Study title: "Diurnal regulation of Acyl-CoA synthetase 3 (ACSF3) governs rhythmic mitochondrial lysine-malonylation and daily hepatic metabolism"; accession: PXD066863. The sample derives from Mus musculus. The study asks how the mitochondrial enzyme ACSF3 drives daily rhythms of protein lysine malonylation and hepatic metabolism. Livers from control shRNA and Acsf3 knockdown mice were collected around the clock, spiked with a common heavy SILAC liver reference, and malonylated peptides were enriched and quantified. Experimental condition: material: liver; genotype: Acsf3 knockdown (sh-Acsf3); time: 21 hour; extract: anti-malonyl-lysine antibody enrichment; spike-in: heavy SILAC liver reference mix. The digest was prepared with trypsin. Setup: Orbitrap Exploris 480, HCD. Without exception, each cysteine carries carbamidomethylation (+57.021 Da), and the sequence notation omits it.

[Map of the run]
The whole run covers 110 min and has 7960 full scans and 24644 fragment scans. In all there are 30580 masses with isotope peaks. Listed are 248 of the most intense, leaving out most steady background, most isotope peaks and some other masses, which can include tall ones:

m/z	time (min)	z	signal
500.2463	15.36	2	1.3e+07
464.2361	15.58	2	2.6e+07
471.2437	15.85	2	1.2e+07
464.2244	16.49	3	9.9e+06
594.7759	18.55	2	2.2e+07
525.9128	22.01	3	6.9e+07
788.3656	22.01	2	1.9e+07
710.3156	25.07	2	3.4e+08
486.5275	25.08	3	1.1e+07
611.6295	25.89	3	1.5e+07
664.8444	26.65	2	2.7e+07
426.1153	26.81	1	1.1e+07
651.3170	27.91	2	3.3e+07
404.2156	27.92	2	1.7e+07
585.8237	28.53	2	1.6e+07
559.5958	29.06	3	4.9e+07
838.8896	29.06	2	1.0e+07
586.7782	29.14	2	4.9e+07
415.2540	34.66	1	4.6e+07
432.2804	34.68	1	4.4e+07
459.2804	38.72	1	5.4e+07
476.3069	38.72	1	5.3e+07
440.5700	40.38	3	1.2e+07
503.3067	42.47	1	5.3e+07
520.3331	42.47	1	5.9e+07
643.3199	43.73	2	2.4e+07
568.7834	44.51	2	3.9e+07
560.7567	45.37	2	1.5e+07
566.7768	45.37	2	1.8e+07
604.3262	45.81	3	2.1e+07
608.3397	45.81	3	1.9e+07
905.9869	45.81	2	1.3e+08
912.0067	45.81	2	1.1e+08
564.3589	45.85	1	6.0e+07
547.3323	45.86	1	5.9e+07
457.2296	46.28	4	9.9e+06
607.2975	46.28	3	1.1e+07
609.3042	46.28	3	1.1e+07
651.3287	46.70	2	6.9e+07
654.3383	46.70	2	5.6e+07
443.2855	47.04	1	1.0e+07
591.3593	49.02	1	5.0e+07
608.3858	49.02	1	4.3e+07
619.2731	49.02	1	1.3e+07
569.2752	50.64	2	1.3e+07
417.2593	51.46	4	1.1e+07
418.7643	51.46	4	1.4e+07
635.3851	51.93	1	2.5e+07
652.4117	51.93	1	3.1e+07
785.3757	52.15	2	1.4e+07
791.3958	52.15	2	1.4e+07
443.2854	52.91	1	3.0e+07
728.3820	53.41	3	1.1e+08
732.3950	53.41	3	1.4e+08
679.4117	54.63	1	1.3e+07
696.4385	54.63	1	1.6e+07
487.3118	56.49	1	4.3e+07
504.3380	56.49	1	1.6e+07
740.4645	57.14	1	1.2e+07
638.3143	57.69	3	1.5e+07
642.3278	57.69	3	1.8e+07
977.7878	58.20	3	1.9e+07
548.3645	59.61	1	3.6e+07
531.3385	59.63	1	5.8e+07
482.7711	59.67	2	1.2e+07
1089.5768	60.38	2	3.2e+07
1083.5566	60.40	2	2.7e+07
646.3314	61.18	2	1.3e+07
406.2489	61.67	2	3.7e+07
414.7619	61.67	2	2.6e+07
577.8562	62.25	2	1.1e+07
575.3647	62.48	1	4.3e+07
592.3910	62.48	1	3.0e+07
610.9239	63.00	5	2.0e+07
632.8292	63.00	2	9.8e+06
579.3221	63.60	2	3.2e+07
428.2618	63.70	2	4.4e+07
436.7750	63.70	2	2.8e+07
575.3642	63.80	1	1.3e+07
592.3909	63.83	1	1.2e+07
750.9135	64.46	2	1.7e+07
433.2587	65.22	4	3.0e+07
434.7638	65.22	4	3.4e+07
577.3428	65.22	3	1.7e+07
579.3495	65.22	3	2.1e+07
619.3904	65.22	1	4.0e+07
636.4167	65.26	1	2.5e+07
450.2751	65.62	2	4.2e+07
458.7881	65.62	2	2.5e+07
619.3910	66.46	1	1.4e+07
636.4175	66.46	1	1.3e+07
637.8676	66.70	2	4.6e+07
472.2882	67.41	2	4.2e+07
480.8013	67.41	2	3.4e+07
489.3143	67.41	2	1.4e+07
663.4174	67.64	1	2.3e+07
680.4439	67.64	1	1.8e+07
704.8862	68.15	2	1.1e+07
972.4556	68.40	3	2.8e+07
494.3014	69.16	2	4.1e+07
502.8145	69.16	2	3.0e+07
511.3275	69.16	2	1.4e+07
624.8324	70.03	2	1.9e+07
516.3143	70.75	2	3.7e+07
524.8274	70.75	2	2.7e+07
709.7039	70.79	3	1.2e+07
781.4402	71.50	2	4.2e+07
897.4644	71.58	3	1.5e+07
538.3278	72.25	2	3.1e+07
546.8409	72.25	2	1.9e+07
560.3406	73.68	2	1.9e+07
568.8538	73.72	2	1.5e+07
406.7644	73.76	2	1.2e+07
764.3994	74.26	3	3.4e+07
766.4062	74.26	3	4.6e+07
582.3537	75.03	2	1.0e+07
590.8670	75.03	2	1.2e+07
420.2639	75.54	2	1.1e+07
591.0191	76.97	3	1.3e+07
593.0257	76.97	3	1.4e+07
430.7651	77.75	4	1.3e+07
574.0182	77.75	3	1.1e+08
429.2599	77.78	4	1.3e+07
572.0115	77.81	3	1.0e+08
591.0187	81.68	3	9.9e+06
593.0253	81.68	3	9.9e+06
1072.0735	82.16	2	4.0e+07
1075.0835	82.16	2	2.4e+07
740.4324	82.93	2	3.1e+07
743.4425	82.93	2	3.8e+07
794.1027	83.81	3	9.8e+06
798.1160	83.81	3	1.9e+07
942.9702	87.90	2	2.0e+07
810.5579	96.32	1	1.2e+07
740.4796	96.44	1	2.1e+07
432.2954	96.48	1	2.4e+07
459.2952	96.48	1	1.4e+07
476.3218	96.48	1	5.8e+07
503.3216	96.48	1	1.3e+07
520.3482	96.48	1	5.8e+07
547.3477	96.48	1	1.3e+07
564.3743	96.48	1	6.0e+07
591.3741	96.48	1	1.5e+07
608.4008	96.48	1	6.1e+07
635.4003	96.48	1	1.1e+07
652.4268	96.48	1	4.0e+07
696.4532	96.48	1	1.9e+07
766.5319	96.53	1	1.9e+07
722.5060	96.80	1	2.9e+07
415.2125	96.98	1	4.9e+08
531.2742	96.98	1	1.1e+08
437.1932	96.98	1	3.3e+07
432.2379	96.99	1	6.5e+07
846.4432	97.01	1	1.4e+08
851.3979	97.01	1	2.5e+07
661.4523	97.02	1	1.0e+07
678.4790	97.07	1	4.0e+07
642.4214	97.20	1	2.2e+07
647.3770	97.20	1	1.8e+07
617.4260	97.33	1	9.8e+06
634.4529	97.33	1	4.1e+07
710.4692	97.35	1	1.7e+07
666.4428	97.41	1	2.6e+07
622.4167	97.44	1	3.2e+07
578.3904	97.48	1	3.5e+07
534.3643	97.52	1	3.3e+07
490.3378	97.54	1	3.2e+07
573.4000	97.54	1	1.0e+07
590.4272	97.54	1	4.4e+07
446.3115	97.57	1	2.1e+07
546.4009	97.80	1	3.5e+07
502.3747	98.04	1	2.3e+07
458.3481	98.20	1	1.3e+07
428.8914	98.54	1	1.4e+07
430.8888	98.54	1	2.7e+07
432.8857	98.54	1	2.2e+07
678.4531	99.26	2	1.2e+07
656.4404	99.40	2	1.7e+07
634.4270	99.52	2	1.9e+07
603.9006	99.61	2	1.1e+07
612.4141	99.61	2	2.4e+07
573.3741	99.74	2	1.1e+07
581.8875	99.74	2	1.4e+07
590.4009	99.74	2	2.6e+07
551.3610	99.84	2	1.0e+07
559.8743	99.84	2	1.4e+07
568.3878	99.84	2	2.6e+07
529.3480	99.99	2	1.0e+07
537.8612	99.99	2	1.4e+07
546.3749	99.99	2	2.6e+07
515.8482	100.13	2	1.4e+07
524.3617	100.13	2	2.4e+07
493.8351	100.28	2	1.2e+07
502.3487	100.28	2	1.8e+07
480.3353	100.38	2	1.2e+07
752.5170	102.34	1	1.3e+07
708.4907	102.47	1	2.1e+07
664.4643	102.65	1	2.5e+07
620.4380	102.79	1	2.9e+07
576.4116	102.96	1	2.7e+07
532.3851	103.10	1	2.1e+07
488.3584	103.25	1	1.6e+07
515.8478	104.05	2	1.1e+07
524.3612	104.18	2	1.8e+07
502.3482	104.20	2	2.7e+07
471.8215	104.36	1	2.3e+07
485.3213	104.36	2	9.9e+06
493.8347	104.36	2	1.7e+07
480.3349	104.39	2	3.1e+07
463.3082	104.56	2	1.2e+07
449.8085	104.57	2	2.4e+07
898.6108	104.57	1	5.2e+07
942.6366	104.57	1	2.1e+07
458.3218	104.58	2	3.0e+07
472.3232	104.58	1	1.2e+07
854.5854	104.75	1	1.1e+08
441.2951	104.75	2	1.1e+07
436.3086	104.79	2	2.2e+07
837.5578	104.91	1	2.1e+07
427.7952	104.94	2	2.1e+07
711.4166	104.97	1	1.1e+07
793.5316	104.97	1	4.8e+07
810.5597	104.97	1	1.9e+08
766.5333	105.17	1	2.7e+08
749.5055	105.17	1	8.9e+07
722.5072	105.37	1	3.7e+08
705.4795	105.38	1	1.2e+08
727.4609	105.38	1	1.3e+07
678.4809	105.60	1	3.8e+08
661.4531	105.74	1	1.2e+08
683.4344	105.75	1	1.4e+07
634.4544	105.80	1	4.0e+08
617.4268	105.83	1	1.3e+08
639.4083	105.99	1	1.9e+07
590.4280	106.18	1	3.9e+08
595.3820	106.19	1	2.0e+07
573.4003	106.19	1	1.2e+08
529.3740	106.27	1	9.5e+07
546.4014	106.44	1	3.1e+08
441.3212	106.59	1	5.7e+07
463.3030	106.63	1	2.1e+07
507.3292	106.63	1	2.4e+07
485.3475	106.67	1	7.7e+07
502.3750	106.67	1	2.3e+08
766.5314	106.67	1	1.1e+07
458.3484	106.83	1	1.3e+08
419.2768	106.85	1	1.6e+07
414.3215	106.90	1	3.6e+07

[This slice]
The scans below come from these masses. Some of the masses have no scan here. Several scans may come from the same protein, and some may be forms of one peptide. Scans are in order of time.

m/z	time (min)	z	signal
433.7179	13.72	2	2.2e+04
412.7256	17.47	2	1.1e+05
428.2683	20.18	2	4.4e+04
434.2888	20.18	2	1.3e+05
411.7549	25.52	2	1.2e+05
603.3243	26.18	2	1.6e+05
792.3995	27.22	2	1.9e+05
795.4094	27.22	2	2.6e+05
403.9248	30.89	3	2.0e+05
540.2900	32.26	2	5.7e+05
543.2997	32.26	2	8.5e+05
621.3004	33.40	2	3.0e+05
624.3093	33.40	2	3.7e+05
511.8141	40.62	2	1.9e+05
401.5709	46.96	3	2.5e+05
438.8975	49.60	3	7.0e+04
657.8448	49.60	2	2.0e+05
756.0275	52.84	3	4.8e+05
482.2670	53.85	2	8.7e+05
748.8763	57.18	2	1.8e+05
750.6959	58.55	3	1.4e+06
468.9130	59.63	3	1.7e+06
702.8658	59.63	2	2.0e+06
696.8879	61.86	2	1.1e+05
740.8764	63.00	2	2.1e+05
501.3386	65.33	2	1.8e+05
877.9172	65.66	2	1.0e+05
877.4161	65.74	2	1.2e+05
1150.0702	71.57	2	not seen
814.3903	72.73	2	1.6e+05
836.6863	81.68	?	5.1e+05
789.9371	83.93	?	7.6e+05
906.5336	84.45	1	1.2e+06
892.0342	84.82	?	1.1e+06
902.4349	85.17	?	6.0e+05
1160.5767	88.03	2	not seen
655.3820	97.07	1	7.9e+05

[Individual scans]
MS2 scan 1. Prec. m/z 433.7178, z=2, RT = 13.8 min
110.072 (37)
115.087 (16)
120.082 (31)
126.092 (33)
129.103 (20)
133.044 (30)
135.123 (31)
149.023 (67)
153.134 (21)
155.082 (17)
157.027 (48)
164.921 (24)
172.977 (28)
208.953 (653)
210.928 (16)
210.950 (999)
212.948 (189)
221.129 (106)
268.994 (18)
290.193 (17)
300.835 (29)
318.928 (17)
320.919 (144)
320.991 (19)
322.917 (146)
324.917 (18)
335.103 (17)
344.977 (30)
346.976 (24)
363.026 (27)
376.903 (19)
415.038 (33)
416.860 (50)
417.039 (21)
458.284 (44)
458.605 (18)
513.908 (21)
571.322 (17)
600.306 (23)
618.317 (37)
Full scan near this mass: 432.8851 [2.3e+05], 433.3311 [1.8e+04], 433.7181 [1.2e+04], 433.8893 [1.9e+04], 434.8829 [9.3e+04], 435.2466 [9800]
Rank 1: TFCPAHK(+6), probability 65%; else other, probability 35%
Ion assignments: 153.134 = y1 +K(+6), 290.193 = y2 +H, 458.284 = y4 +PA, 618.317 = y5 +C, 135.123 = y1-H2O, 221.129 = a2, 110.072 = H immonium, 120.082 = F immonium, 133.044 = C(cam) immonium

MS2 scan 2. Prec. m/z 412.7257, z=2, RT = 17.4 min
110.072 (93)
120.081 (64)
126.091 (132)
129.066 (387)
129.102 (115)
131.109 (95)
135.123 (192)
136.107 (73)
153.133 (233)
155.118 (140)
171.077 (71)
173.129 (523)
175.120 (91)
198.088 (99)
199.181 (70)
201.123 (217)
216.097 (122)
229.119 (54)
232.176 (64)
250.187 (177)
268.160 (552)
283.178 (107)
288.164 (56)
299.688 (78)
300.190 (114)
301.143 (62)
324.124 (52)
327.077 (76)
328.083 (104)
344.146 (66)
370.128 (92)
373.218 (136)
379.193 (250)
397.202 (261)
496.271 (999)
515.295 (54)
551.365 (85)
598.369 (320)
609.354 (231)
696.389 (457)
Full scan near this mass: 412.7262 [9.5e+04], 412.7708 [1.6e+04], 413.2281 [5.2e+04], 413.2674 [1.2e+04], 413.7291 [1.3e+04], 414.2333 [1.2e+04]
Rank 1: GASIVEDK(+6), probability 99%
Ion assignments: 153.133 = y1 +K(+6), 268.160 = y2 +D, 397.202 = y3 +E, 496.271 = y4 +V, 609.354 = y5 +I, 696.389 = y6 +S, 129.066 = b2 +GA, 216.097 = b3 +S, 135.123 = y1-H2O, 136.107 = y1-NH3, 379.193 = y3-H2O, 198.088 = b3-H2O, 173.129 = internal SI-CO, 201.123 = internal SI, 229.119 = internal VE, 300.190 = internal SIV, 344.146 = internal VED

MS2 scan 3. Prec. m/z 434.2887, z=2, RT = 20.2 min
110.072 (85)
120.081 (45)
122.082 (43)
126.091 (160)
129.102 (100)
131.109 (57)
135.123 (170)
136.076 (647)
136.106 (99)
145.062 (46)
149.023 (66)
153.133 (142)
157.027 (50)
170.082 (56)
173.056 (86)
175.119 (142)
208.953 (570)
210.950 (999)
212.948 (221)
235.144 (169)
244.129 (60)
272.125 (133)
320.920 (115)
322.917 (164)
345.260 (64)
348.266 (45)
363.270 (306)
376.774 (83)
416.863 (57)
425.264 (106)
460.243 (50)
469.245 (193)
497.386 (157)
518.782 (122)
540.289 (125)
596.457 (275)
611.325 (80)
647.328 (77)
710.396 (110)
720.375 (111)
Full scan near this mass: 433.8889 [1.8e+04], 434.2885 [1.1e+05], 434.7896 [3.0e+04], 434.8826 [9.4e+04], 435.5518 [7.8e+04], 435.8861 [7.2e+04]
Rank 1: DGVVK(+6)PLK(+6), probability 99%
Ion assignments: 153.133 = y1 +K(+6), 363.270 = y3 +PL, 497.386 = y4 +K(+6), 596.457 = y5 +V, 348.266 = y6(2+) +V, 376.774 = y7(2+) +G, 173.056 = b2 +DG, 272.125 = b3 +V, 135.123 = y1-H2O, 136.106 = y1-NH3, 345.260 = y3-H2O, 145.062 = a2, 244.129 = a3

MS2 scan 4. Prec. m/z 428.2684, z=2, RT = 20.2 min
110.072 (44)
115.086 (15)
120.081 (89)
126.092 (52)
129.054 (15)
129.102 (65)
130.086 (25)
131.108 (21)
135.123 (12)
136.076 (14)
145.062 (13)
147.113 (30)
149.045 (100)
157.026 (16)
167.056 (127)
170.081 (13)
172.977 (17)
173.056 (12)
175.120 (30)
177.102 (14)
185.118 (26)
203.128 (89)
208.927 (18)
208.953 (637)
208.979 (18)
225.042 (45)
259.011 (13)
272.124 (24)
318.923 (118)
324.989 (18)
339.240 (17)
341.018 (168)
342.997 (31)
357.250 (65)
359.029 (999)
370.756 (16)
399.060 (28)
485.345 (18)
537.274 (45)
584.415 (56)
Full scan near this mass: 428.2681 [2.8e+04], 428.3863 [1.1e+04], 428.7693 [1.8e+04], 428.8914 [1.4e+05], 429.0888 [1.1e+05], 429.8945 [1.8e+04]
Against scan 3, this peptide measures about 12.04 Da lighter. Recurring here: scan 3's b2 and b3. Shifted by that mass, divided by the ion's charge: that scan's y4 to 485.345, y5 to 584.415, y7(2+) to 370.756.
Rank 1: DGVVKPLK, probability 90%
Ion assignments: 147.113 = y1 +K, 357.250 = y3 +PL, 485.345 = y4 +K, 584.415 = y5 +V, 370.756 = y7(2+) +GV, 173.056 = b2 +DG, 272.124 = b3 +V, 129.102 = y1-H2O, 130.086 = y1-NH3, 339.240 = y3-H2O, 145.062 = a2

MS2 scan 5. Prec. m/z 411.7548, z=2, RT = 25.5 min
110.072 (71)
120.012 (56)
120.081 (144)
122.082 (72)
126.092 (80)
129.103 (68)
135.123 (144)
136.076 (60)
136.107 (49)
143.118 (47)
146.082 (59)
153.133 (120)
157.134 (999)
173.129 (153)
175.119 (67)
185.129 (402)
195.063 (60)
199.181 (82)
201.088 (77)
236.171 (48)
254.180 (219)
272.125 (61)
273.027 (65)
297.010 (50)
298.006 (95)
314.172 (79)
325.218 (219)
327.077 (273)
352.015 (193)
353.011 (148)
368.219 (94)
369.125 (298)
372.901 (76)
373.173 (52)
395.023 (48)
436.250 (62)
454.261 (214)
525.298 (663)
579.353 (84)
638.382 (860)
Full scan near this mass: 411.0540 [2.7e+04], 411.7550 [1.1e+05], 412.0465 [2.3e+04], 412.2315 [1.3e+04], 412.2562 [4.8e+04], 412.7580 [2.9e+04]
Rank 1: ALIAEATK(+6), probability 99%
Ion assignments: 153.133 = y1 +K(+6), 254.180 = y2 +T, 325.218 = y3 +A, 454.261 = y4 +E, 525.298 = y5 +A, 638.382 = y6 +I, 185.129 = b2 +AL, 135.123 = y1-H2O, 136.107 = y1-NH3, 236.171 = y2-H2O, 436.250 = y4-H2O, 157.134 = a2, 201.088 = internal AE, 272.125 = internal AEA, 314.172 = internal IAE, 373.173 = internal AEAT

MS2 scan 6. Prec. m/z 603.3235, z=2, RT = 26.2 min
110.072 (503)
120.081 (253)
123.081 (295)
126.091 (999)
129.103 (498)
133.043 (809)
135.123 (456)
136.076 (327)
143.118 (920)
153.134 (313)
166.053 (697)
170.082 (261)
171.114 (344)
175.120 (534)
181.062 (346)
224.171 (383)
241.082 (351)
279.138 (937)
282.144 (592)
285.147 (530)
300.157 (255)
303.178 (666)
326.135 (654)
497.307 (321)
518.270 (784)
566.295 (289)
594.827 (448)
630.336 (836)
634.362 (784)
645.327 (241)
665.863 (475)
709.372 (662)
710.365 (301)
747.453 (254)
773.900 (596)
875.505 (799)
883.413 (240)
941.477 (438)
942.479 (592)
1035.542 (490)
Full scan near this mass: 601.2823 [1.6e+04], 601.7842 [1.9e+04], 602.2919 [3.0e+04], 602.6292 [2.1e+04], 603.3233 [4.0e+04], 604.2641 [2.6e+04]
Rank 1: GLCGAIHSSVAK(+6), probability 99%
Ion assignments: 153.134 = y1 +K(+6), 224.171 = y2 +A, 497.307 = y5 +SSV, 634.362 = y6 +H, 747.453 = y7 +I, 875.505 = y9 +GA, 1035.542 = y10 +C, 518.270 = y10(2+), 171.114 = b2 +GL, 883.413 = b9, 135.123 = y1-H2O, 566.295 = y11-NH3(2+), 143.118 = a2, 110.072 = H immonium, 133.043 = C(cam) immonium

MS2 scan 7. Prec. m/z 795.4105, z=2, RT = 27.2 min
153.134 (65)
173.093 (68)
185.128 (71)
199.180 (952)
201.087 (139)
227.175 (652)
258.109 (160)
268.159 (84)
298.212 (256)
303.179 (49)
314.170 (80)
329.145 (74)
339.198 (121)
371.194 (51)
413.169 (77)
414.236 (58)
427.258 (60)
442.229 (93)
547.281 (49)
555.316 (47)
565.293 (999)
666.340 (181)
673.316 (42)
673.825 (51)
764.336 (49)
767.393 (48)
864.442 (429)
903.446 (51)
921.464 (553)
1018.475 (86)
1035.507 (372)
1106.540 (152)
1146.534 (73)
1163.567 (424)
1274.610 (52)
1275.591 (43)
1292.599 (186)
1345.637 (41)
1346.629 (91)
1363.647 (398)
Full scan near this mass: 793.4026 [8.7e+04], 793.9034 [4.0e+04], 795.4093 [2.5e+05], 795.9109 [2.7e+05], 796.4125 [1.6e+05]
Rank 1: IIAEGANGPTTPEADK(+6), probability 99%
Ion assignments: 153.134 = y1 +K(+6), 268.159 = y2 +D, 339.198 = y3 +A, 565.293 = y5 +PE, 666.340 = y6 +T, 767.393 = y7 +T, 864.442 = y8 +P, 921.464 = y9 +G, 1035.507 = y10 +N, 1106.540 = y11 +A, 1163.567 = y12 +G, 1292.599 = y13 +E, 1363.647 = y14 +A, 227.175 = b2 +II, 298.212 = b3 +A, 427.258 = b4 +E, 555.316 = b6 +GA, 547.281 = y5-H2O, 903.446 = y9-H2O, 1018.475 = y10-NH3, 1146.534 = y12-NH3, 1274.610 = y13-H2O, 1275.591 = y13-NH3, 1345.637 = y14-H2O, 1346.629 = y14-NH3, 673.316 = y14-H2O(2+), 199.180 = a2, 173.093 = internal AE-CO, 185.128 = internal IA, 201.087 = internal AE, 258.109 = internal AEG, 314.170 = internal IAE, 329.145 = internal AEGA, 371.194 = internal IAEG, 413.169 = internal PEAD

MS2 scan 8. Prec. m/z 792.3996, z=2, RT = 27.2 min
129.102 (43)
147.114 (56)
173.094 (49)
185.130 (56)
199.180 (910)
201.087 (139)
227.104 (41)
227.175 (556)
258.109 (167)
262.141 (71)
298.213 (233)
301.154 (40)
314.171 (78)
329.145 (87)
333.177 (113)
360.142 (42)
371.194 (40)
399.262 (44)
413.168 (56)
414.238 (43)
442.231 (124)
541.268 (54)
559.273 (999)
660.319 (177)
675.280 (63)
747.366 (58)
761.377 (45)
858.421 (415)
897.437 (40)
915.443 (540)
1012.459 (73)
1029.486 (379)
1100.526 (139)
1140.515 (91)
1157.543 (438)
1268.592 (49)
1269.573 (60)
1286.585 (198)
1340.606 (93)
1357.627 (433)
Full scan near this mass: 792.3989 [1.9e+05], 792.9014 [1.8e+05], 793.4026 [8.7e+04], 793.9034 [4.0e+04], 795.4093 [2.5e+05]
Compared with scan 7, this peptide measures about 6.02 Da lighter. Recurring here: that scan's b2 and b3. Moved by the same mass: that scan's y1 to 147.114, y2 to 262.141, y3 to 333.177, y5 to 559.273, y6 to 660.319.
Rank 1: IIAEGANGPTTPEADK, probability 99%
Ion assignments: 147.114 = y1 +K, 262.141 = y2 +D, 333.177 = y3 +A, 559.273 = y5 +PE, 660.319 = y6 +T, 858.421 = y8 +PT, 915.443 = y9 +G, 1029.486 = y10 +N, 1100.526 = y11 +A, 1157.543 = y12 +G, 1286.585 = y13 +E, 1357.627 = y14 +A, 227.175 = b2 +II, 298.213 = b3 +A, 129.102 = y1-H2O, 897.437 = y9-H2O, 1012.459 = y10-NH3, 1140.515 = y12-NH3, 1340.606 = y14-NH3, 199.180 = a2, 173.094 = internal AE-CO, 185.130 = internal IA, 201.087 = internal AE, 227.104 = internal PE, 258.109 = internal AEG, 314.171 = internal IAE, 329.145 = internal AEGA, 371.194 = internal IAEG, 413.168 = internal PEAD

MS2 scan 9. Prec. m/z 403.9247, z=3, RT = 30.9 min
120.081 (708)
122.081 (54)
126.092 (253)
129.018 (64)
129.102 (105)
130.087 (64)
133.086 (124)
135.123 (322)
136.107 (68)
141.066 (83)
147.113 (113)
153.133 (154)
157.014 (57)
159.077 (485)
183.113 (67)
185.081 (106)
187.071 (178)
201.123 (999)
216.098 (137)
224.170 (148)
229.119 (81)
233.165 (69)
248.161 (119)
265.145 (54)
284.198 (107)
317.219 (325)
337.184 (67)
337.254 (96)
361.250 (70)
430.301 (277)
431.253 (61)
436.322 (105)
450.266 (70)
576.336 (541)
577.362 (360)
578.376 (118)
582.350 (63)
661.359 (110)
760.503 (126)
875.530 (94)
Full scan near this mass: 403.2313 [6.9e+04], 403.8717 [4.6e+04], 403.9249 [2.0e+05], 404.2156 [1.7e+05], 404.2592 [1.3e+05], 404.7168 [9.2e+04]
Rank 1: no peptide assigned

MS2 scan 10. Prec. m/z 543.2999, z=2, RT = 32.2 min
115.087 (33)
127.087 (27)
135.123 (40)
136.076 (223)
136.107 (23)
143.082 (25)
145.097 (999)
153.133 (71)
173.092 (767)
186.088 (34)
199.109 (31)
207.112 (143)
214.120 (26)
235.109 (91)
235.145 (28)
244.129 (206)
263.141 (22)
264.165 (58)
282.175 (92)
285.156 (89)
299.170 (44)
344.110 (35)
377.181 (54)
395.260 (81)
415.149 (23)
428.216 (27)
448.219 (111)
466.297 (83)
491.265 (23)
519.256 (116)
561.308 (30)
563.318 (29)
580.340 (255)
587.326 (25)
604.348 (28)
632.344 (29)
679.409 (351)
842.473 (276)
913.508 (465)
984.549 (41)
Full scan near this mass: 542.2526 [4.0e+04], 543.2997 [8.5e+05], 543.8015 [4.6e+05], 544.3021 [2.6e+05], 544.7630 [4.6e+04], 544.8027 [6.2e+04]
Rank 1: TAAYVNAIEK(+6), probability 99%
Ion assignments: 153.133 = y1 +K(+6), 282.175 = y2 +E, 395.260 = y3 +I, 466.297 = y4 +A, 580.340 = y5 +N, 679.409 = y6 +V, 842.473 = y7 +Y, 913.508 = y8 +A, 984.549 = y9 +A, 173.092 = b2 +TA, 244.129 = b3 +A, 135.123 = y1-H2O, 136.107 = y1-NH3, 264.165 = y2-H2O, 563.318 = y5-NH3, 145.097 = a2, 115.087 = internal AA-CO, 143.082 = internal AA, 186.088 = internal NA, 207.112 = internal AY-CO, 214.120 = internal VN, 235.109 = internal AY, 235.145 = internal YV-CO, 263.141 = internal YV, 285.156 = internal VNA, 299.170 = internal NAI, 377.181 = internal YVN, 428.216 = internal NAIE, 448.219 = internal AYVN, 136.076 = Y immonium

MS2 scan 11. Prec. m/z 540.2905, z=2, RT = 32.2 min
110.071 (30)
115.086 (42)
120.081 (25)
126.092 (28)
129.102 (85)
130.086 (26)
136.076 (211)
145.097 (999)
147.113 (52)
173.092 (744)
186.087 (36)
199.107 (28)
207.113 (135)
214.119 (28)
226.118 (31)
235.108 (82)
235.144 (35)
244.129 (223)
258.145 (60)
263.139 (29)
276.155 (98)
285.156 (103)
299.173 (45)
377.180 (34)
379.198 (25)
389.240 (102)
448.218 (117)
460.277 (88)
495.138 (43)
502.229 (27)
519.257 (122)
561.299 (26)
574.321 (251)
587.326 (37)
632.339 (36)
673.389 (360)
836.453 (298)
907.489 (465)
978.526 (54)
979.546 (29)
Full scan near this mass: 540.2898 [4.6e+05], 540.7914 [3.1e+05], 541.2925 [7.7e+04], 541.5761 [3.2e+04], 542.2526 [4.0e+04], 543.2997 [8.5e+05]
Relative to scan 10, the neutral mass is about 6.02 Da lighter. The peaks in common include that scan's b2 and b3. Moved by the same mass: that scan's y1 to 147.113, y2 to 276.155, y3 to 389.240, y4 to 460.277, y5 to 574.321.
Rank 1: TAAYVNAIEK, probability 99%
Ion assignments: 147.113 = y1 +K, 276.155 = y2 +E, 389.240 = y3 +I, 460.277 = y4 +A, 574.321 = y5 +N, 673.389 = y6 +V, 836.453 = y7 +Y, 907.489 = y8 +A, 978.526 = y9 +A, 173.092 = b2 +TA, 244.129 = b3 +A, 129.102 = y1-H2O, 130.086 = y1-NH3, 258.145 = y2-H2O, 226.118 = b3-H2O, 145.097 = a2, 186.087 = internal NA, 207.113 = internal AY-CO, 214.119 = internal VN, 235.108 = internal AY, 235.144 = internal YV-CO, 263.139 = internal YV, 285.156 = internal VNA, 299.173 = internal NAI, 377.180 = internal YVN, 448.218 = internal AYVN, 136.076 = Y immonium

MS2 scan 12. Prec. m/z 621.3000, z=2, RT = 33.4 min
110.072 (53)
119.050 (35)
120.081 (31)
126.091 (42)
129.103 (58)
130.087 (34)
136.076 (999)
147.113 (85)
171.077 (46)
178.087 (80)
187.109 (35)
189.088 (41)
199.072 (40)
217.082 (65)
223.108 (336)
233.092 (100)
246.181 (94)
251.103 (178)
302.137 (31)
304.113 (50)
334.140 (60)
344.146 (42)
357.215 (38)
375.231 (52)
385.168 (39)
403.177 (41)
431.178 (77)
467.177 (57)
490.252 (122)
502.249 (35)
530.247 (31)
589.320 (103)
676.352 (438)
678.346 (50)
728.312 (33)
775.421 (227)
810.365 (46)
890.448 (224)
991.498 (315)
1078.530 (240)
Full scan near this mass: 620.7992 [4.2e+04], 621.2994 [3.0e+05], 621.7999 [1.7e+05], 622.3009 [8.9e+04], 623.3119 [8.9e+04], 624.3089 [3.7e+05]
Rank 1: YSTDVSVDEVK, probability 99%
Ion assignments: 147.113 = y1 +K, 246.181 = y2 +V, 490.252 = y4 +DE, 589.320 = y5 +V, 676.352 = y6 +S, 775.421 = y7 +V, 890.448 = y8 +D, 991.498 = y9 +T, 1078.530 = y10 +S, 251.103 = b2 +YS, 467.177 = b4 +TD, 129.103 = y1-H2O, 130.087 = y1-NH3, 357.215 = y3-H2O, 233.092 = b2-H2O, 334.140 = b3-H2O, 223.108 = a2, 171.077 = internal ST-H2O, 187.109 = internal VS, 189.088 = internal ST, 199.072 = internal TD-H2O, 217.082 = internal TD, 302.137 = internal DVS, 304.113 = internal STD, 344.146 = internal VDE, 431.178 = internal SVDE, 136.076 = Y immonium

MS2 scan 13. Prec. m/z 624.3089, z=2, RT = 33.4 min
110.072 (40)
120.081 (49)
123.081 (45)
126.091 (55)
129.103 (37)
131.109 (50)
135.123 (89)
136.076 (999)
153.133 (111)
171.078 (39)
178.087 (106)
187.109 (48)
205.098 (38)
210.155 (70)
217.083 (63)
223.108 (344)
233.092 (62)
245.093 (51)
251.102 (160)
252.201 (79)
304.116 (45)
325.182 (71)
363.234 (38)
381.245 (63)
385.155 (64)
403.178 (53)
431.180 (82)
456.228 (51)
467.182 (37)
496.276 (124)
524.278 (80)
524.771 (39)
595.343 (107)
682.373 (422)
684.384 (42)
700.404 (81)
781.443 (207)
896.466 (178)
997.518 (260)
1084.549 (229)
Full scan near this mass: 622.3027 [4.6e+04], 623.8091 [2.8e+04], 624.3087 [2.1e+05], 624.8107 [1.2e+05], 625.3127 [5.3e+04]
Compared with scan 12, the neutral mass is about 6.02 Da heavier. The peaks in common include that scan's b2 and b4. Shifted by that mass: that scan's y1 to 153.133, y2 to 252.201, y4 to 496.276, y5 to 595.343, y6 to 682.373.
Rank 1: YSTDVSVDEVK(+6), probability 99%
Ion assignments: 153.133 = y1 +K(+6), 252.201 = y2 +V, 381.245 = y3 +E, 496.276 = y4 +D, 595.343 = y5 +V, 682.373 = y6 +S, 781.443 = y7 +V, 896.466 = y8 +D, 997.518 = y9 +T, 1084.549 = y10 +S, 251.102 = b2 +YS, 467.182 = b4 +TD, 135.123 = y1-H2O, 363.234 = y3-H2O, 233.092 = b2-H2O, 223.108 = a2, 187.109 = internal VS, 217.083 = internal TD, 304.116 = internal STD, 431.180 = internal SVDE, 136.076 = Y immonium

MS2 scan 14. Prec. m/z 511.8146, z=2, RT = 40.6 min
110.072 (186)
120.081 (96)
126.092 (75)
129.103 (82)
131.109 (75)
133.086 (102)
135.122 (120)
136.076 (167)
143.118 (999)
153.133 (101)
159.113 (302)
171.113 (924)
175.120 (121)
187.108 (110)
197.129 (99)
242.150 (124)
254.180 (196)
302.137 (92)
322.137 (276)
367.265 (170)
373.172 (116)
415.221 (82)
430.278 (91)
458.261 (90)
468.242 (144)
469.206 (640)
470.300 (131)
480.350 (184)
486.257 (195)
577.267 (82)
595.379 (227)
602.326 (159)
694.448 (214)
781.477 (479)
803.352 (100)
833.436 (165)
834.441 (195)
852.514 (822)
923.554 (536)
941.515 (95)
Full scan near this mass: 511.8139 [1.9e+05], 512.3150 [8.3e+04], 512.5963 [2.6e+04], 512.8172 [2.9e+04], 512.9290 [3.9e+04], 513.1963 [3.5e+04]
Rank 1: VAASVDLITK(+6), probability 99%
Ion assignments: 153.133 = y1 +K(+6), 254.180 = y2 +T, 367.265 = y3 +I, 480.350 = y4 +L, 595.379 = y5 +D, 694.448 = y6 +V, 781.477 = y7 +S, 852.514 = y8 +A, 923.554 = y9 +A, 171.113 = b2 +VA, 242.150 = b3 +A, 135.122 = y1-H2O, 143.118 = a2, 159.113 = internal SV-CO, 187.108 = internal SV, 302.137 = internal SVD, 373.172 = internal ASVD, 415.221 = internal SVDL

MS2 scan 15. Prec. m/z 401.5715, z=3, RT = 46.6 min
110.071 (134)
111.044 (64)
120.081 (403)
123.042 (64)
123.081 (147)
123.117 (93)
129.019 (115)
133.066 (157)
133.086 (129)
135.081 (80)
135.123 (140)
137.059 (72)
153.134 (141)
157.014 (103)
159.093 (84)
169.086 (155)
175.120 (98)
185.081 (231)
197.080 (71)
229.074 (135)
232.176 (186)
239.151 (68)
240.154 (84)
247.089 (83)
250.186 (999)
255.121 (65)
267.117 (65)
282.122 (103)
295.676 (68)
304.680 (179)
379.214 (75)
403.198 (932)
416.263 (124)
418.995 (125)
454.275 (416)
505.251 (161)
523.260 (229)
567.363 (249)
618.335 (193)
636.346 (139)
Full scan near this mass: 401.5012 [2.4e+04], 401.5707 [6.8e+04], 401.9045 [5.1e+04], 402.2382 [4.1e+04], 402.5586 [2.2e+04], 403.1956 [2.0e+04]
Rank 1: LQHGSILGFPK(+6), probability 99%
Ion assignments: 153.134 = y1 +K(+6), 250.186 = y2 +P, 454.275 = y4 +GF, 567.363 = y5 +L, 379.214 = b3 +LQH, 523.260 = b5 +GS, 636.346 = b6 +I, 135.123 = y1-H2O, 232.176 = y2-H2O, 505.251 = b5-H2O, 618.335 = b6-H2O, 282.122 = internal HGS, 110.071 = H immonium, 120.081 = F immonium

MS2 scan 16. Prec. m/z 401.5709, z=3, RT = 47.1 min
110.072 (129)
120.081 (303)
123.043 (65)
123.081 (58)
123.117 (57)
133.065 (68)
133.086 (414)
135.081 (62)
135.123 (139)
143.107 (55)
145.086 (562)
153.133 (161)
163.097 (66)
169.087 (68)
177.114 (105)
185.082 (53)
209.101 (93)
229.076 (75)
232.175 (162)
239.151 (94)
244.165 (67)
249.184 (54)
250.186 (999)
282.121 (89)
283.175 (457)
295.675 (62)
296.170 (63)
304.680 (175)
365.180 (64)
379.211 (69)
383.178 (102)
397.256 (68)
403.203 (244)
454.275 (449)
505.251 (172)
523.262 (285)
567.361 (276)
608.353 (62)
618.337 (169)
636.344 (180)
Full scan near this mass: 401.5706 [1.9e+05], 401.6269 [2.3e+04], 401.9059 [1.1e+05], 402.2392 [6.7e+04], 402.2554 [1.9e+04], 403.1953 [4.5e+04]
The same precursor as scan 15. Shared peaks include that scan's b3, b5, b6, y1, y2, y4 and y5.
Rank 1: LQHGSILGFPK(+6), probability 99%
Ion assignments: 153.133 = y1 +K(+6), 250.186 = y2 +P, 397.256 = y3 +F, 454.275 = y4 +G, 567.361 = y5 +L, 379.211 = b3 +LQH, 523.262 = b5 +GS, 636.344 = b6 +I, 135.123 = y1-H2O, 232.175 = y2-H2O, 505.251 = b5-H2O, 618.337 = b6-H2O, 608.353 = a6, 282.121 = internal HGS, 110.072 = H immonium, 120.081 = F immonium

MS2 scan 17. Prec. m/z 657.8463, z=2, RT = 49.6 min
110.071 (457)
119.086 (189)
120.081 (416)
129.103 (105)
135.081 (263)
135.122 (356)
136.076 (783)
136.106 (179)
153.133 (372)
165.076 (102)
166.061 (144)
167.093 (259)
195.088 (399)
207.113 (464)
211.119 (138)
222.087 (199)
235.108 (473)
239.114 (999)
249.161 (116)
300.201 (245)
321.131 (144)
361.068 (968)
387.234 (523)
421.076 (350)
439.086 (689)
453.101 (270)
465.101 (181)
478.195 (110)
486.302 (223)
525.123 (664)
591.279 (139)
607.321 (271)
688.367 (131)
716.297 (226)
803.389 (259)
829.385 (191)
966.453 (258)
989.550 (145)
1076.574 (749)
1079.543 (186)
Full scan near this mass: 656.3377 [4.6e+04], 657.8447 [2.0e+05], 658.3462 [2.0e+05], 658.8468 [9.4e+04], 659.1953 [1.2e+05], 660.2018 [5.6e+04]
Rank 1: THSDQFLVSFK(+6), probability 99%
Ion assignments: 153.133 = y1 +K(+6), 300.201 = y2 +F, 387.234 = y3 +S, 486.302 = y4 +V, 989.550 = y8, 1076.574 = y9 +S, 607.321 = y10(2+) +H, 239.114 = b2 +TH, 716.297 = b6, 829.385 = b7 +L, 135.122 = y1-H2O, 136.106 = y1-NH3, 211.119 = a2, 478.195 = internal SDQF, 110.071 = H immonium, 120.081 = F immonium

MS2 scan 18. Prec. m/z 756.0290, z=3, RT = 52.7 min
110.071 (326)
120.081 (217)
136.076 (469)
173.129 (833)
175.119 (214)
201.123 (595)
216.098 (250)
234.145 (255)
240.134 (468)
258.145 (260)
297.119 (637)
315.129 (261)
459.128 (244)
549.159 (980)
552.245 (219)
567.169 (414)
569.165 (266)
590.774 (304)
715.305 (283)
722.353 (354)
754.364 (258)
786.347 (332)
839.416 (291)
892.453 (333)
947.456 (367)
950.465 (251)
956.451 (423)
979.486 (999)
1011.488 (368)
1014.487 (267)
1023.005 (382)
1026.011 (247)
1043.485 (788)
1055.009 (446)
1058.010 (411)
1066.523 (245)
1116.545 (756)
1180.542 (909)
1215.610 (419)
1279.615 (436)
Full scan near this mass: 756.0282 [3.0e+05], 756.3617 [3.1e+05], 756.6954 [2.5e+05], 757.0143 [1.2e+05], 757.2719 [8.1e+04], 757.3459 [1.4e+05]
Rank 1: ISGASEK(mal)DIVHSGLAYTM(ox)ER, probability 99%
Ion assignments: 175.119 = y1 +R, 552.245 = y4 +TM(ox)E, 715.305 = y5 +Y, 786.347 = y6 +A, 956.451 = y8 +GL, 1043.485 = y9 +S, 1180.542 = y10 +H, 590.774 = y10(2+), 1279.615 = y11 +V, 754.364 = y13(2+) +DI, 201.123 = b2 +IS, 258.145 = b3 +G, 892.453 = y8-CH4SO, 979.486 = y9-CH4SO, 1116.545 = y10-CH4SO, 1215.610 = y11-CH4SO, 240.134 = b3-H2O, 173.129 = a2, 216.098 = internal SGA, 110.071 = H immonium, 136.076 = Y immonium

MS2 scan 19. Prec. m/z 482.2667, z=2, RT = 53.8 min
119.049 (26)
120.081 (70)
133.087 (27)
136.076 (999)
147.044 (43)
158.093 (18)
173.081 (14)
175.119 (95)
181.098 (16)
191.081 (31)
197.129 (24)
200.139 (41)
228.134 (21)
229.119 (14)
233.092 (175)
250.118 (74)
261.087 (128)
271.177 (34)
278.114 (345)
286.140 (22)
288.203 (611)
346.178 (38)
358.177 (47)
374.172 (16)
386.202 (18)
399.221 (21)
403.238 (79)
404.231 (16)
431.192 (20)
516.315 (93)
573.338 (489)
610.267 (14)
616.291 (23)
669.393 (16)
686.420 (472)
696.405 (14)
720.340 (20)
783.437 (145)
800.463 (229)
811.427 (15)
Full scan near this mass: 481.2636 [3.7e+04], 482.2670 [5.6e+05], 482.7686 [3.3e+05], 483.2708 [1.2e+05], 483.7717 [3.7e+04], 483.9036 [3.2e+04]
Rank 1: YNLGLDLR, probability 99%
Ion assignments: 175.119 = y1 +R, 288.203 = y2 +L, 516.315 = y4 +LD, 573.338 = y5 +G, 686.420 = y6 +L, 800.463 = y7 +N, 278.114 = b2 +YN, 158.093 = y1-NH3, 271.177 = y2-NH3, 386.202 = y3-NH3, 669.393 = y6-NH3, 783.437 = y7-NH3, 261.087 = b2-NH3, 374.172 = b3-NH3, 431.192 = b4-NH3, 250.118 = a2, 200.139 = internal NL-CO, 228.134 = internal NL, 229.119 = internal LD, 286.140 = internal GLD, 399.221 = internal LGLD, 136.076 = Y immonium

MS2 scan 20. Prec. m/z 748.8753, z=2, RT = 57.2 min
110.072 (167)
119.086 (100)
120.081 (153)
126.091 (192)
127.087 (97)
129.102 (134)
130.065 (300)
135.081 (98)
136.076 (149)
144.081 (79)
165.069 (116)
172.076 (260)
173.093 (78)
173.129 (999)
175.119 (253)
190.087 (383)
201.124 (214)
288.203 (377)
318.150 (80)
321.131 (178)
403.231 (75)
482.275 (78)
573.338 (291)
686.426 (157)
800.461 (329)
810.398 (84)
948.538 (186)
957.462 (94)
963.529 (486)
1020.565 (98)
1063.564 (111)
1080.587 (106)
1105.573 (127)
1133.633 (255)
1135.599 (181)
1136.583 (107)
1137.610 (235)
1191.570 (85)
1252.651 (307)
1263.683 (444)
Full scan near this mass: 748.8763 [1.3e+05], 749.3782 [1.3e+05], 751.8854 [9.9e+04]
Compared with scan 19, this peptide measures about 533.22 Da heavier. Shared peaks include that scan's y1, y2, y5, y6 and y7.
Rank 1: TAM(ox)K(mal)YNLGLDLR, probability 99%
Ion assignments: 175.119 = y1 +R, 288.203 = y2 +L, 403.231 = y3 +D, 573.338 = y5 +GL, 686.426 = y6 +L, 800.461 = y7 +N, 963.529 = y8 +Y, 482.275 = y8(2+), 173.093 = b2 +TA, 136.076 = Y immonium

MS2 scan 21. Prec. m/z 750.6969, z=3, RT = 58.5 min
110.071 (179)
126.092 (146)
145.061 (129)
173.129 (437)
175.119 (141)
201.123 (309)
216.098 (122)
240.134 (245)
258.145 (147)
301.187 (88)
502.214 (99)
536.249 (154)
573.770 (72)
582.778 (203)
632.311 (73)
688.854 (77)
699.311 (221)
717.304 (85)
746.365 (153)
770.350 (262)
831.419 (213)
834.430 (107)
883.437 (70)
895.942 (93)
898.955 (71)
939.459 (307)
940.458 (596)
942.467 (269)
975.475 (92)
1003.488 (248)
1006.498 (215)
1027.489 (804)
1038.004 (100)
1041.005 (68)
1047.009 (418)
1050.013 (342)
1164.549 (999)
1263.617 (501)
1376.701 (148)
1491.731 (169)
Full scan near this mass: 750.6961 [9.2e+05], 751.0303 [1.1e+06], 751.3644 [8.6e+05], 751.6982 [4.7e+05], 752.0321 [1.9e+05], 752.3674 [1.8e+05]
Against scan 18, the neutral mass is about 16.00 Da lighter. The peaks in common include scan 18's b2, b3 and y1. Shifted by that mass: that scan's y4 to 536.249, y5 to 699.311, y6 to 770.350, y8 to 940.458, y9 to 1027.489.
Rank 1: ISGASEK(mal)DIVHSGLAYTMER, probability 99%
Ion assignments: 175.119 = y1 +R, 536.249 = y4 +TME, 699.311 = y5 +Y, 770.350 = y6 +A, 883.437 = y7 +L, 940.458 = y8 +G, 1027.489 = y9 +S, 1164.549 = y10 +H, 582.778 = y10(2+), 1263.617 = y11 +V, 632.311 = y11(2+), 1376.701 = y12 +I, 688.854 = y12(2+), 1491.731 = y13 +D, 746.365 = y13(2+), 201.123 = b2 +IS, 258.145 = b3 +G, 573.770 = y10-H2O(2+), 240.134 = b3-H2O, 173.129 = a2, 145.061 = internal SG, 216.098 = internal SGA, 502.214 = internal ASEK(mal), 110.071 = H immonium

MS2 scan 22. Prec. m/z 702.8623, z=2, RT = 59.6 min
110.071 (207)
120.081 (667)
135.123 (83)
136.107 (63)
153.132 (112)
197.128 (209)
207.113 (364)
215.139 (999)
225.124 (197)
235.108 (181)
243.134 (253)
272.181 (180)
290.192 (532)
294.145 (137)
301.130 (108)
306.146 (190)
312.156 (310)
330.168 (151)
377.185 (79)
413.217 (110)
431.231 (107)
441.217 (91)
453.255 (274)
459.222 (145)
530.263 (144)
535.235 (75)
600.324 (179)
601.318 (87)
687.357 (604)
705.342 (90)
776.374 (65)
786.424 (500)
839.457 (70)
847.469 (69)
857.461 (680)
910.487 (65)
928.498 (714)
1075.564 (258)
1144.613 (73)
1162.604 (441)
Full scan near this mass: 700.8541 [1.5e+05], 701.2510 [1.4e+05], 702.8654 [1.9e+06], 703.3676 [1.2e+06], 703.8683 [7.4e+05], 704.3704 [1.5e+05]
Rank 1: ELSFAAVSFYHK(+6), probability 90%
Ion assignments: 153.132 = y1 +K(+6), 290.192 = y2 +H, 453.255 = y3 +Y, 600.324 = y4 +F, 687.357 = y5 +S, 786.424 = y6 +V, 857.461 = y7 +A, 928.498 = y8 +A, 1075.564 = y9 +F, 1162.604 = y10 +S, 243.134 = b2 +EL, 330.168 = b3 +S, 135.123 = y1-H2O, 136.107 = y1-NH3, 272.181 = y2-H2O, 839.457 = y7-H2O, 910.487 = y8-H2O, 225.124 = b2-H2O, 312.156 = b3-H2O, 459.222 = b4-H2O, 530.263 = b5-H2O, 215.139 = a2, 207.113 = internal SF-CO, 235.108 = internal SF, 301.130 = internal YH, 306.146 = internal SFA, 377.185 = internal SFAA, 110.071 = H immonium, 120.081 = F immonium

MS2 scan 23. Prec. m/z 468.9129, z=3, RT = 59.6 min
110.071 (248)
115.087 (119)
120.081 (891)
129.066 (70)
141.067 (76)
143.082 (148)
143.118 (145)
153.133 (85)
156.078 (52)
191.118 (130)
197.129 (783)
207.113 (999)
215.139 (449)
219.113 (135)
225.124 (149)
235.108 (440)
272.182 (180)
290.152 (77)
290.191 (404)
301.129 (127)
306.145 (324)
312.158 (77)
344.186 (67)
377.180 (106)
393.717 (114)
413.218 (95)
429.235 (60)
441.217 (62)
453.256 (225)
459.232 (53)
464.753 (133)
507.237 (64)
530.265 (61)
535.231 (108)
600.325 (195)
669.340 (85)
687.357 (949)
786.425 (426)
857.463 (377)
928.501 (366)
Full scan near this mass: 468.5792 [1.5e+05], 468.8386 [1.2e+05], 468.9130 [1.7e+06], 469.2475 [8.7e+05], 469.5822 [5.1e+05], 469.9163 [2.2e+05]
Same neutral mass as scan 22, in a different charge state and at about the same time. Recurring here: scan 22's y1, y2, y3, y4, y5, y6, y7 and y8.
Rank 1: ELSFAAVSFYHK(+6), probability 99%
Ion assignments: 153.133 = y1 +K(+6), 290.191 = y2 +H, 453.256 = y3 +Y, 600.325 = y4 +F, 687.357 = y5 +S, 344.186 = y5(2+), 786.425 = y6 +V, 393.717 = y6(2+), 857.463 = y7 +A, 429.235 = y7(2+), 928.501 = y8 +A, 464.753 = y8(2+), 272.182 = y2-H2O, 225.124 = b2-H2O, 312.158 = b3-H2O, 530.265 = b5-H2O, 215.139 = a2, 115.087 = internal AA-CO, 143.082 = internal AA, 191.118 = internal FA-CO, 207.113 = internal SF-CO, 219.113 = internal FA, 235.108 = internal SF, 290.152 = internal FAA, 301.129 = internal YH, 306.145 = internal SFA, 377.180 = internal SFAA, 535.231 = internal SFYH, 110.071 = H immonium, 120.081 = F immonium

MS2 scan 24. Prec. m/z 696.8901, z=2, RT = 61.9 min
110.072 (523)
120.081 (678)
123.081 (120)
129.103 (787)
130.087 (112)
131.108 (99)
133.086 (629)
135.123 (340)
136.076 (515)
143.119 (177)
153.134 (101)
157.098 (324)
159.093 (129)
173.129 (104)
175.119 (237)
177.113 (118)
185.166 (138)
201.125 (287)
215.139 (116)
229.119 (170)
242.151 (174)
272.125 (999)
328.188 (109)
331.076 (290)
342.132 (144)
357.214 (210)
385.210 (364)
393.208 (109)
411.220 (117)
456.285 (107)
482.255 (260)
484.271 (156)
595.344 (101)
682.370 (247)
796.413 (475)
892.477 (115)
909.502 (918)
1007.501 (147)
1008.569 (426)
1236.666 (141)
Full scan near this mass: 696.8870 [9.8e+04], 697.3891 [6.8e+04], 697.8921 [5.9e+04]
Rank 1: GVDLVLNSLAEEK(+6), probability 99%
Ion assignments: 153.134 = y1 +K(+6), 411.220 = y3 +EE, 482.255 = y4 +A, 595.344 = y5 +L, 682.370 = y6 +S, 796.413 = y7 +N, 909.502 = y8 +L, 1008.569 = y9 +V, 1236.666 = y11 +DL, 157.098 = b2 +GV, 272.125 = b3 +D, 385.210 = b4 +L, 484.271 = b5 +V, 135.123 = y1-H2O, 393.208 = y3-H2O, 892.477 = y8-NH3, 129.103 = a2, 357.214 = a4, 456.285 = a5, 173.129 = internal SL-CO, 201.125 = internal SL, 229.119 = internal DL, 328.188 = internal VDL

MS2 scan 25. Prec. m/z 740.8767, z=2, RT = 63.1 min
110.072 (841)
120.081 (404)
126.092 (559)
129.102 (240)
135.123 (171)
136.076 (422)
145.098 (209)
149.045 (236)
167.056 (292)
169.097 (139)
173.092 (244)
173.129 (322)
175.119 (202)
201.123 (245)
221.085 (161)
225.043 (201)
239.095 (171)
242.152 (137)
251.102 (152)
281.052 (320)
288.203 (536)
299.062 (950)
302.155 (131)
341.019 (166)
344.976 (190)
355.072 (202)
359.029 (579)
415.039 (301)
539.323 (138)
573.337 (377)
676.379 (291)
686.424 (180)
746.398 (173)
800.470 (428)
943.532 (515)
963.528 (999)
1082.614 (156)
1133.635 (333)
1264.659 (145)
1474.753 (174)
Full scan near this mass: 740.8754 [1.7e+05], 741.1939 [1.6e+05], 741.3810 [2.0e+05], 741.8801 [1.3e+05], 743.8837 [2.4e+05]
Against scan 20, the neutral mass is about 16.00 Da lighter. The peaks in common include that scan's b2, y1, y2, y5, y6, y7 and y8.
Rank 1: TAMK(mal)YNLGLDLR, probability 99%
Ion assignments: 175.119 = y1 +R, 288.203 = y2 +L, 573.337 = y5 +GLD, 686.424 = y6 +L, 800.470 = y7 +N, 963.528 = y8 +Y, 173.092 = b2 +TA, 145.098 = a2, 136.076 = Y immonium

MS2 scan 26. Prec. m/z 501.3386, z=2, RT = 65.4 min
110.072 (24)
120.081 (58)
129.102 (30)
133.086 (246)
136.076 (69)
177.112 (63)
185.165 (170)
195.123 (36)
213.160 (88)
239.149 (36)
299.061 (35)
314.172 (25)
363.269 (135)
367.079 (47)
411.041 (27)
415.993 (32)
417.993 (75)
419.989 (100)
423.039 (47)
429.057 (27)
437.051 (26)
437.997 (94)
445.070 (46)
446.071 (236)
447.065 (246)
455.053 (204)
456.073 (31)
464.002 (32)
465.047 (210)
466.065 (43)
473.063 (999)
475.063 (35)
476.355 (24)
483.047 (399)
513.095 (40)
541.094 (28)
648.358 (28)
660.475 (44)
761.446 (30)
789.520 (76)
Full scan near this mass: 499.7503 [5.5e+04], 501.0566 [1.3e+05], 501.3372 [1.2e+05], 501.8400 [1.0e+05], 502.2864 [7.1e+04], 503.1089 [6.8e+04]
Rank 1: VLEALLPLK(+6), probability 60%; else other, probability 40%
Ion assignments: 363.269 = y3 +PLK(+6), 476.355 = y4 +L, 660.475 = y6 +AL, 789.520 = y7 +E, 213.160 = b2 +VL, 185.165 = a2

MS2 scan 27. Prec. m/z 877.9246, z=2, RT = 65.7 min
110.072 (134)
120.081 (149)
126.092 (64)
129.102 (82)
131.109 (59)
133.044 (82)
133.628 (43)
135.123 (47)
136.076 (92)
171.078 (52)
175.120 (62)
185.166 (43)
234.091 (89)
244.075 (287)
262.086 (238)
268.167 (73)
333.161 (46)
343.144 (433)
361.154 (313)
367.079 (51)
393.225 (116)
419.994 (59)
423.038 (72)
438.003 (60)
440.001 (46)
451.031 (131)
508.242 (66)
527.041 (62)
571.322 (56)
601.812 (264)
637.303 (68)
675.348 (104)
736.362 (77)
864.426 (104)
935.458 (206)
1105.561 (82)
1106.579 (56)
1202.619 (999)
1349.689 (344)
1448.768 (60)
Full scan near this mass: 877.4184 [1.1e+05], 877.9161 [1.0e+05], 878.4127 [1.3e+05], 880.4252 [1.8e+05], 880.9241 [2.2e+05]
Rank 1: CTVFPK(mal)AQVEDAFR isolated at M+1, probability 90%
Ion assignments: 175.120 = y1 +R, 393.225 = y3 +AF, 736.362 = y6 +VED, 864.426 = y7 +Q, 935.458 = y8 +A, 262.086 = b2 +CT, 361.154 = b3 +V, 244.075 = b2-H2O, 343.144 = b3-H2O, 133.044 = a1, 234.091 = a2, 333.161 = a3, 120.081 = F immonium

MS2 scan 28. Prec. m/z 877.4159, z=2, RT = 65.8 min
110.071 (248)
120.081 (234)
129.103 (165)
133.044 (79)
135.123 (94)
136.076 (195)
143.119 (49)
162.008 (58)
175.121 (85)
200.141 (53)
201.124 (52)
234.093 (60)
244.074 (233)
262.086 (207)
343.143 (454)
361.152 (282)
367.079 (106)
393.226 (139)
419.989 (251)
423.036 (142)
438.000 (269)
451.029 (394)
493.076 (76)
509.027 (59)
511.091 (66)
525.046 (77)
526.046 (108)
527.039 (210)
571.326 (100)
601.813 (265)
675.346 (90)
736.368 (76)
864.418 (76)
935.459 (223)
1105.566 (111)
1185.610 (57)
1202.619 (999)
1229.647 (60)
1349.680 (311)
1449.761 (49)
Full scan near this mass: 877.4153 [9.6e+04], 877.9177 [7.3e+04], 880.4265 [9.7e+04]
Rank 1: CTVFPK(mal)AQVEDAFR, probability 99%
Ion assignments: 175.121 = y1 +R, 393.226 = y3 +AF, 736.368 = y6 +VED, 864.418 = y7 +Q, 935.459 = y8 +A, 262.086 = b2 +CT, 361.152 = b3 +V, 244.074 = b2-H2O, 343.143 = b3-H2O, 133.044 = a1, 234.093 = a2, 120.081 = F immonium

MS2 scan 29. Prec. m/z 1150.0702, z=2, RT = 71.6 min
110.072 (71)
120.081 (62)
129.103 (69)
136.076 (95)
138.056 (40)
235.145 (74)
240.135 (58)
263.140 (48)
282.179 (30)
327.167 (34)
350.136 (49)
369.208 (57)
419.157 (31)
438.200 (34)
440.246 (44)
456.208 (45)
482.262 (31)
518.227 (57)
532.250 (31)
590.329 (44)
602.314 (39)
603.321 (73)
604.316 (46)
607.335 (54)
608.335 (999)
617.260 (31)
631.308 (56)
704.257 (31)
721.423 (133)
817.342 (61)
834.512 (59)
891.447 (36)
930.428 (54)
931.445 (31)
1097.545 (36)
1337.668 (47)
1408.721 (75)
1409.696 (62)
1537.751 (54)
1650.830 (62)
Rank 1: VYEGSILEADCDILIPAASEK(+6), probability 90%
Ion assignments: 282.179 = y2 +EK(+6), 369.208 = y3 +S, 440.246 = y4 +A, 608.335 = y6 +PA, 721.423 = y7 +I, 834.512 = y8 +L, 1337.668 = y12, 1408.721 = y13 +A, 1537.751 = y14 +E, 1650.830 = y15 +L, 263.140 = b2 +VY, 891.447 = b8, 590.329 = y6-H2O, 603.321 = y11-NH3(2+), 518.227 = b5-H2O, 631.308 = b6-H2O, 235.145 = a2, 240.135 = internal PAA, 327.167 = internal PAAS, 350.136 = internal YEG, 456.208 = internal PAASE, 136.076 = Y immonium

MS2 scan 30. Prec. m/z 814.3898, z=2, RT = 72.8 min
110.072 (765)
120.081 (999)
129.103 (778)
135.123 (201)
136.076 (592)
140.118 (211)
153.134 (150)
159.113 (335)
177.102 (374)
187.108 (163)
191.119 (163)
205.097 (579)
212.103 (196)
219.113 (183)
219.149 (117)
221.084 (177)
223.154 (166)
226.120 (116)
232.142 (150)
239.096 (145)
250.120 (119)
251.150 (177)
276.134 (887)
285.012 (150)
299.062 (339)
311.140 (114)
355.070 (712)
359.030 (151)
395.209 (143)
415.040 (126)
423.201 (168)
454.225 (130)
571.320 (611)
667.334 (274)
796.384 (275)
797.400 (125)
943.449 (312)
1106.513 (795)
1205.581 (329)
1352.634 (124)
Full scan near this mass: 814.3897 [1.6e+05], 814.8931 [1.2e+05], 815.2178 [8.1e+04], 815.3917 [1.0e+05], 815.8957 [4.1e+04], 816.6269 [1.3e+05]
Rank 1: GFAFVYFENVDDAK(+6), probability 99%
Ion assignments: 153.134 = y1 +K(+6), 454.225 = y4 +DDA, 667.334 = y6 +NV, 796.384 = y7 +E, 943.449 = y8 +F, 1106.513 = y9 +Y, 1205.581 = y10 +V, 1352.634 = y11 +F, 205.097 = b2 +GF, 276.134 = b3 +A, 423.201 = b4 +F, 135.123 = y1-H2O, 177.102 = a2, 395.209 = a4, 191.119 = internal FA-CO, 219.113 = internal FA, 311.140 = internal YF, 120.081 = F immonium, 136.076 = Y immonium

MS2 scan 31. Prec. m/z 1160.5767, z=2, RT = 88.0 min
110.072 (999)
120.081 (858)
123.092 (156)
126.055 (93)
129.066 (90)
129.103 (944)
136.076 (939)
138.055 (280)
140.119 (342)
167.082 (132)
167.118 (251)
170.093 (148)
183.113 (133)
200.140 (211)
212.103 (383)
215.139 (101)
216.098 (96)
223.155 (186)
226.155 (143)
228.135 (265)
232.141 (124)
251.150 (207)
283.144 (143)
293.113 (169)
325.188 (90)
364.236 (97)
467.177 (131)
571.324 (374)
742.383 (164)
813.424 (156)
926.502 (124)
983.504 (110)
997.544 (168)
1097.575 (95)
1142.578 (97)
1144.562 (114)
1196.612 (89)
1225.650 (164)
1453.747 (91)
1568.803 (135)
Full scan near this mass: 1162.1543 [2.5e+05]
Rank 1: YSTDVSVDEVK(succ)ALASLMTYK, probability 40%; else other, probability 60%
Ion assignments: 742.383 = y6, 813.424 = y7 +A, 926.502 = y8 +L, 997.544 = y9 +A, 1225.650 = y10 +K(succ), 1453.747 = y12 +EV, 1568.803 = y13 +D, 467.177 = b4, 129.103 = y1-H2O, 136.076 = Y immonium

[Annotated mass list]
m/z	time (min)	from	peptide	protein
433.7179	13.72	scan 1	TFCPAHK(+6) (uncertain)	Fasn, if the peptide is right
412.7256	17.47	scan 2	GASIVEDK(+6)	Glud1
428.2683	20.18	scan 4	DGVVKPLK	Fasn
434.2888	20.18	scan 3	DGVVK(+6)PLK(+6)	Fasn
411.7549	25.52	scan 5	ALIAEATK(+6)	Fasn
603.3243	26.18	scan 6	GLCGAIHSSVAK(+6)	Atp5f1c
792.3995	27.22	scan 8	IIAEGANGPTTPEADK	Glud1
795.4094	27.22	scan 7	IIAEGANGPTTPEADK(+6)	Glud1
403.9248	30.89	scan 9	unknown	-
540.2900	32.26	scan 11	TAAYVNAIEK	Glud1
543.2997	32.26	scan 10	TAAYVNAIEK(+6)	Glud1
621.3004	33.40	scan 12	YSTDVSVDEVK	Glud1
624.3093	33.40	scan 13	YSTDVSVDEVK(+6)	Glud1
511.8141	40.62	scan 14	VAASVDLITK(+6)	Fasn
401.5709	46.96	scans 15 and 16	LQHGSILGFPK(+6)	Glud1
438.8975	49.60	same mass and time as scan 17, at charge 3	THSDQFLVSFK(+6)	Atp5f1c
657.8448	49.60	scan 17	THSDQFLVSFK(+6)	Atp5f1c
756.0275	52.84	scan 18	ISGASEK(mal)DIVHSGLAYTM(ox)ER	Glud1
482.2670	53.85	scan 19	YNLGLDLR	Glud1
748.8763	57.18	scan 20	TAM(ox)K(mal)YNLGLDLR	Glud1
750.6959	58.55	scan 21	ISGASEK(mal)DIVHSGLAYTMER	Glud1
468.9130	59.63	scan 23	ELSFAAVSFYHK(+6)	Fasn
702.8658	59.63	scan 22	ELSFAAVSFYHK(+6)	Fasn
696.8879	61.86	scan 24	GVDLVLNSLAEEK(+6)	Fasn
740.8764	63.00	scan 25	TAMK(mal)YNLGLDLR	Glud1
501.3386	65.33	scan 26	VLEALLPLK(+6) (uncertain)	Fasn, if the peptide is right
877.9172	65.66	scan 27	CTVFPK(mal)AQVEDAFR isolated at M+1	Fasn
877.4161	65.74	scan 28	CTVFPK(mal)AQVEDAFR	Fasn
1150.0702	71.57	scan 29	VYEGSILEADCDILIPAASEK(+6)	Glud1
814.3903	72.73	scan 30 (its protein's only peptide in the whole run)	GFAFVYFENVDDAK(+6)	Tra2b (rests on one peptide)
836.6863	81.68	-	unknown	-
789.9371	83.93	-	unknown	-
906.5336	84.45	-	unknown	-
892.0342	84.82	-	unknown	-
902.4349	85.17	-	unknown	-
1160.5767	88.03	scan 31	YSTDVSVDEVK(succ)ALASLMTYK (only a guess)	Glud1, if the peptide is right
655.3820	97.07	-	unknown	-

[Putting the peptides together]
- Scans 2, 7, 8, 10, 11, 12, 13, 15, 16, 18, 19, 20, 21, 25 and 29: 9 peptides of Glutamate dehydrogenase 1, mitochondrial (Glud1, P26443). These scans cover residues 77-84, 152-162, 353-363, 366-386, 400-415, 497-516 and 524-545 of its 558 residues. Scan 31 may belong here too.
- Scans 3, 4, 5, 14, 22, 23, 24, 27 and 28: 6 peptides of Fatty acid synthase (Fasn, P19096). These scans cover residues 1733-1745, 1813-1834, 1947-1954, 2390-2399 and 2408-2419 of its 2504 residues. Scans 1 and 26 may belong here too.
- Scans 6 and 17: 2 peptides of ATP synthase F(1) complex subunit gamma, mitochondrial (Atp5f1c, Q91VR2). These scans cover residues 101-112 and 144-154 of its 298 residues.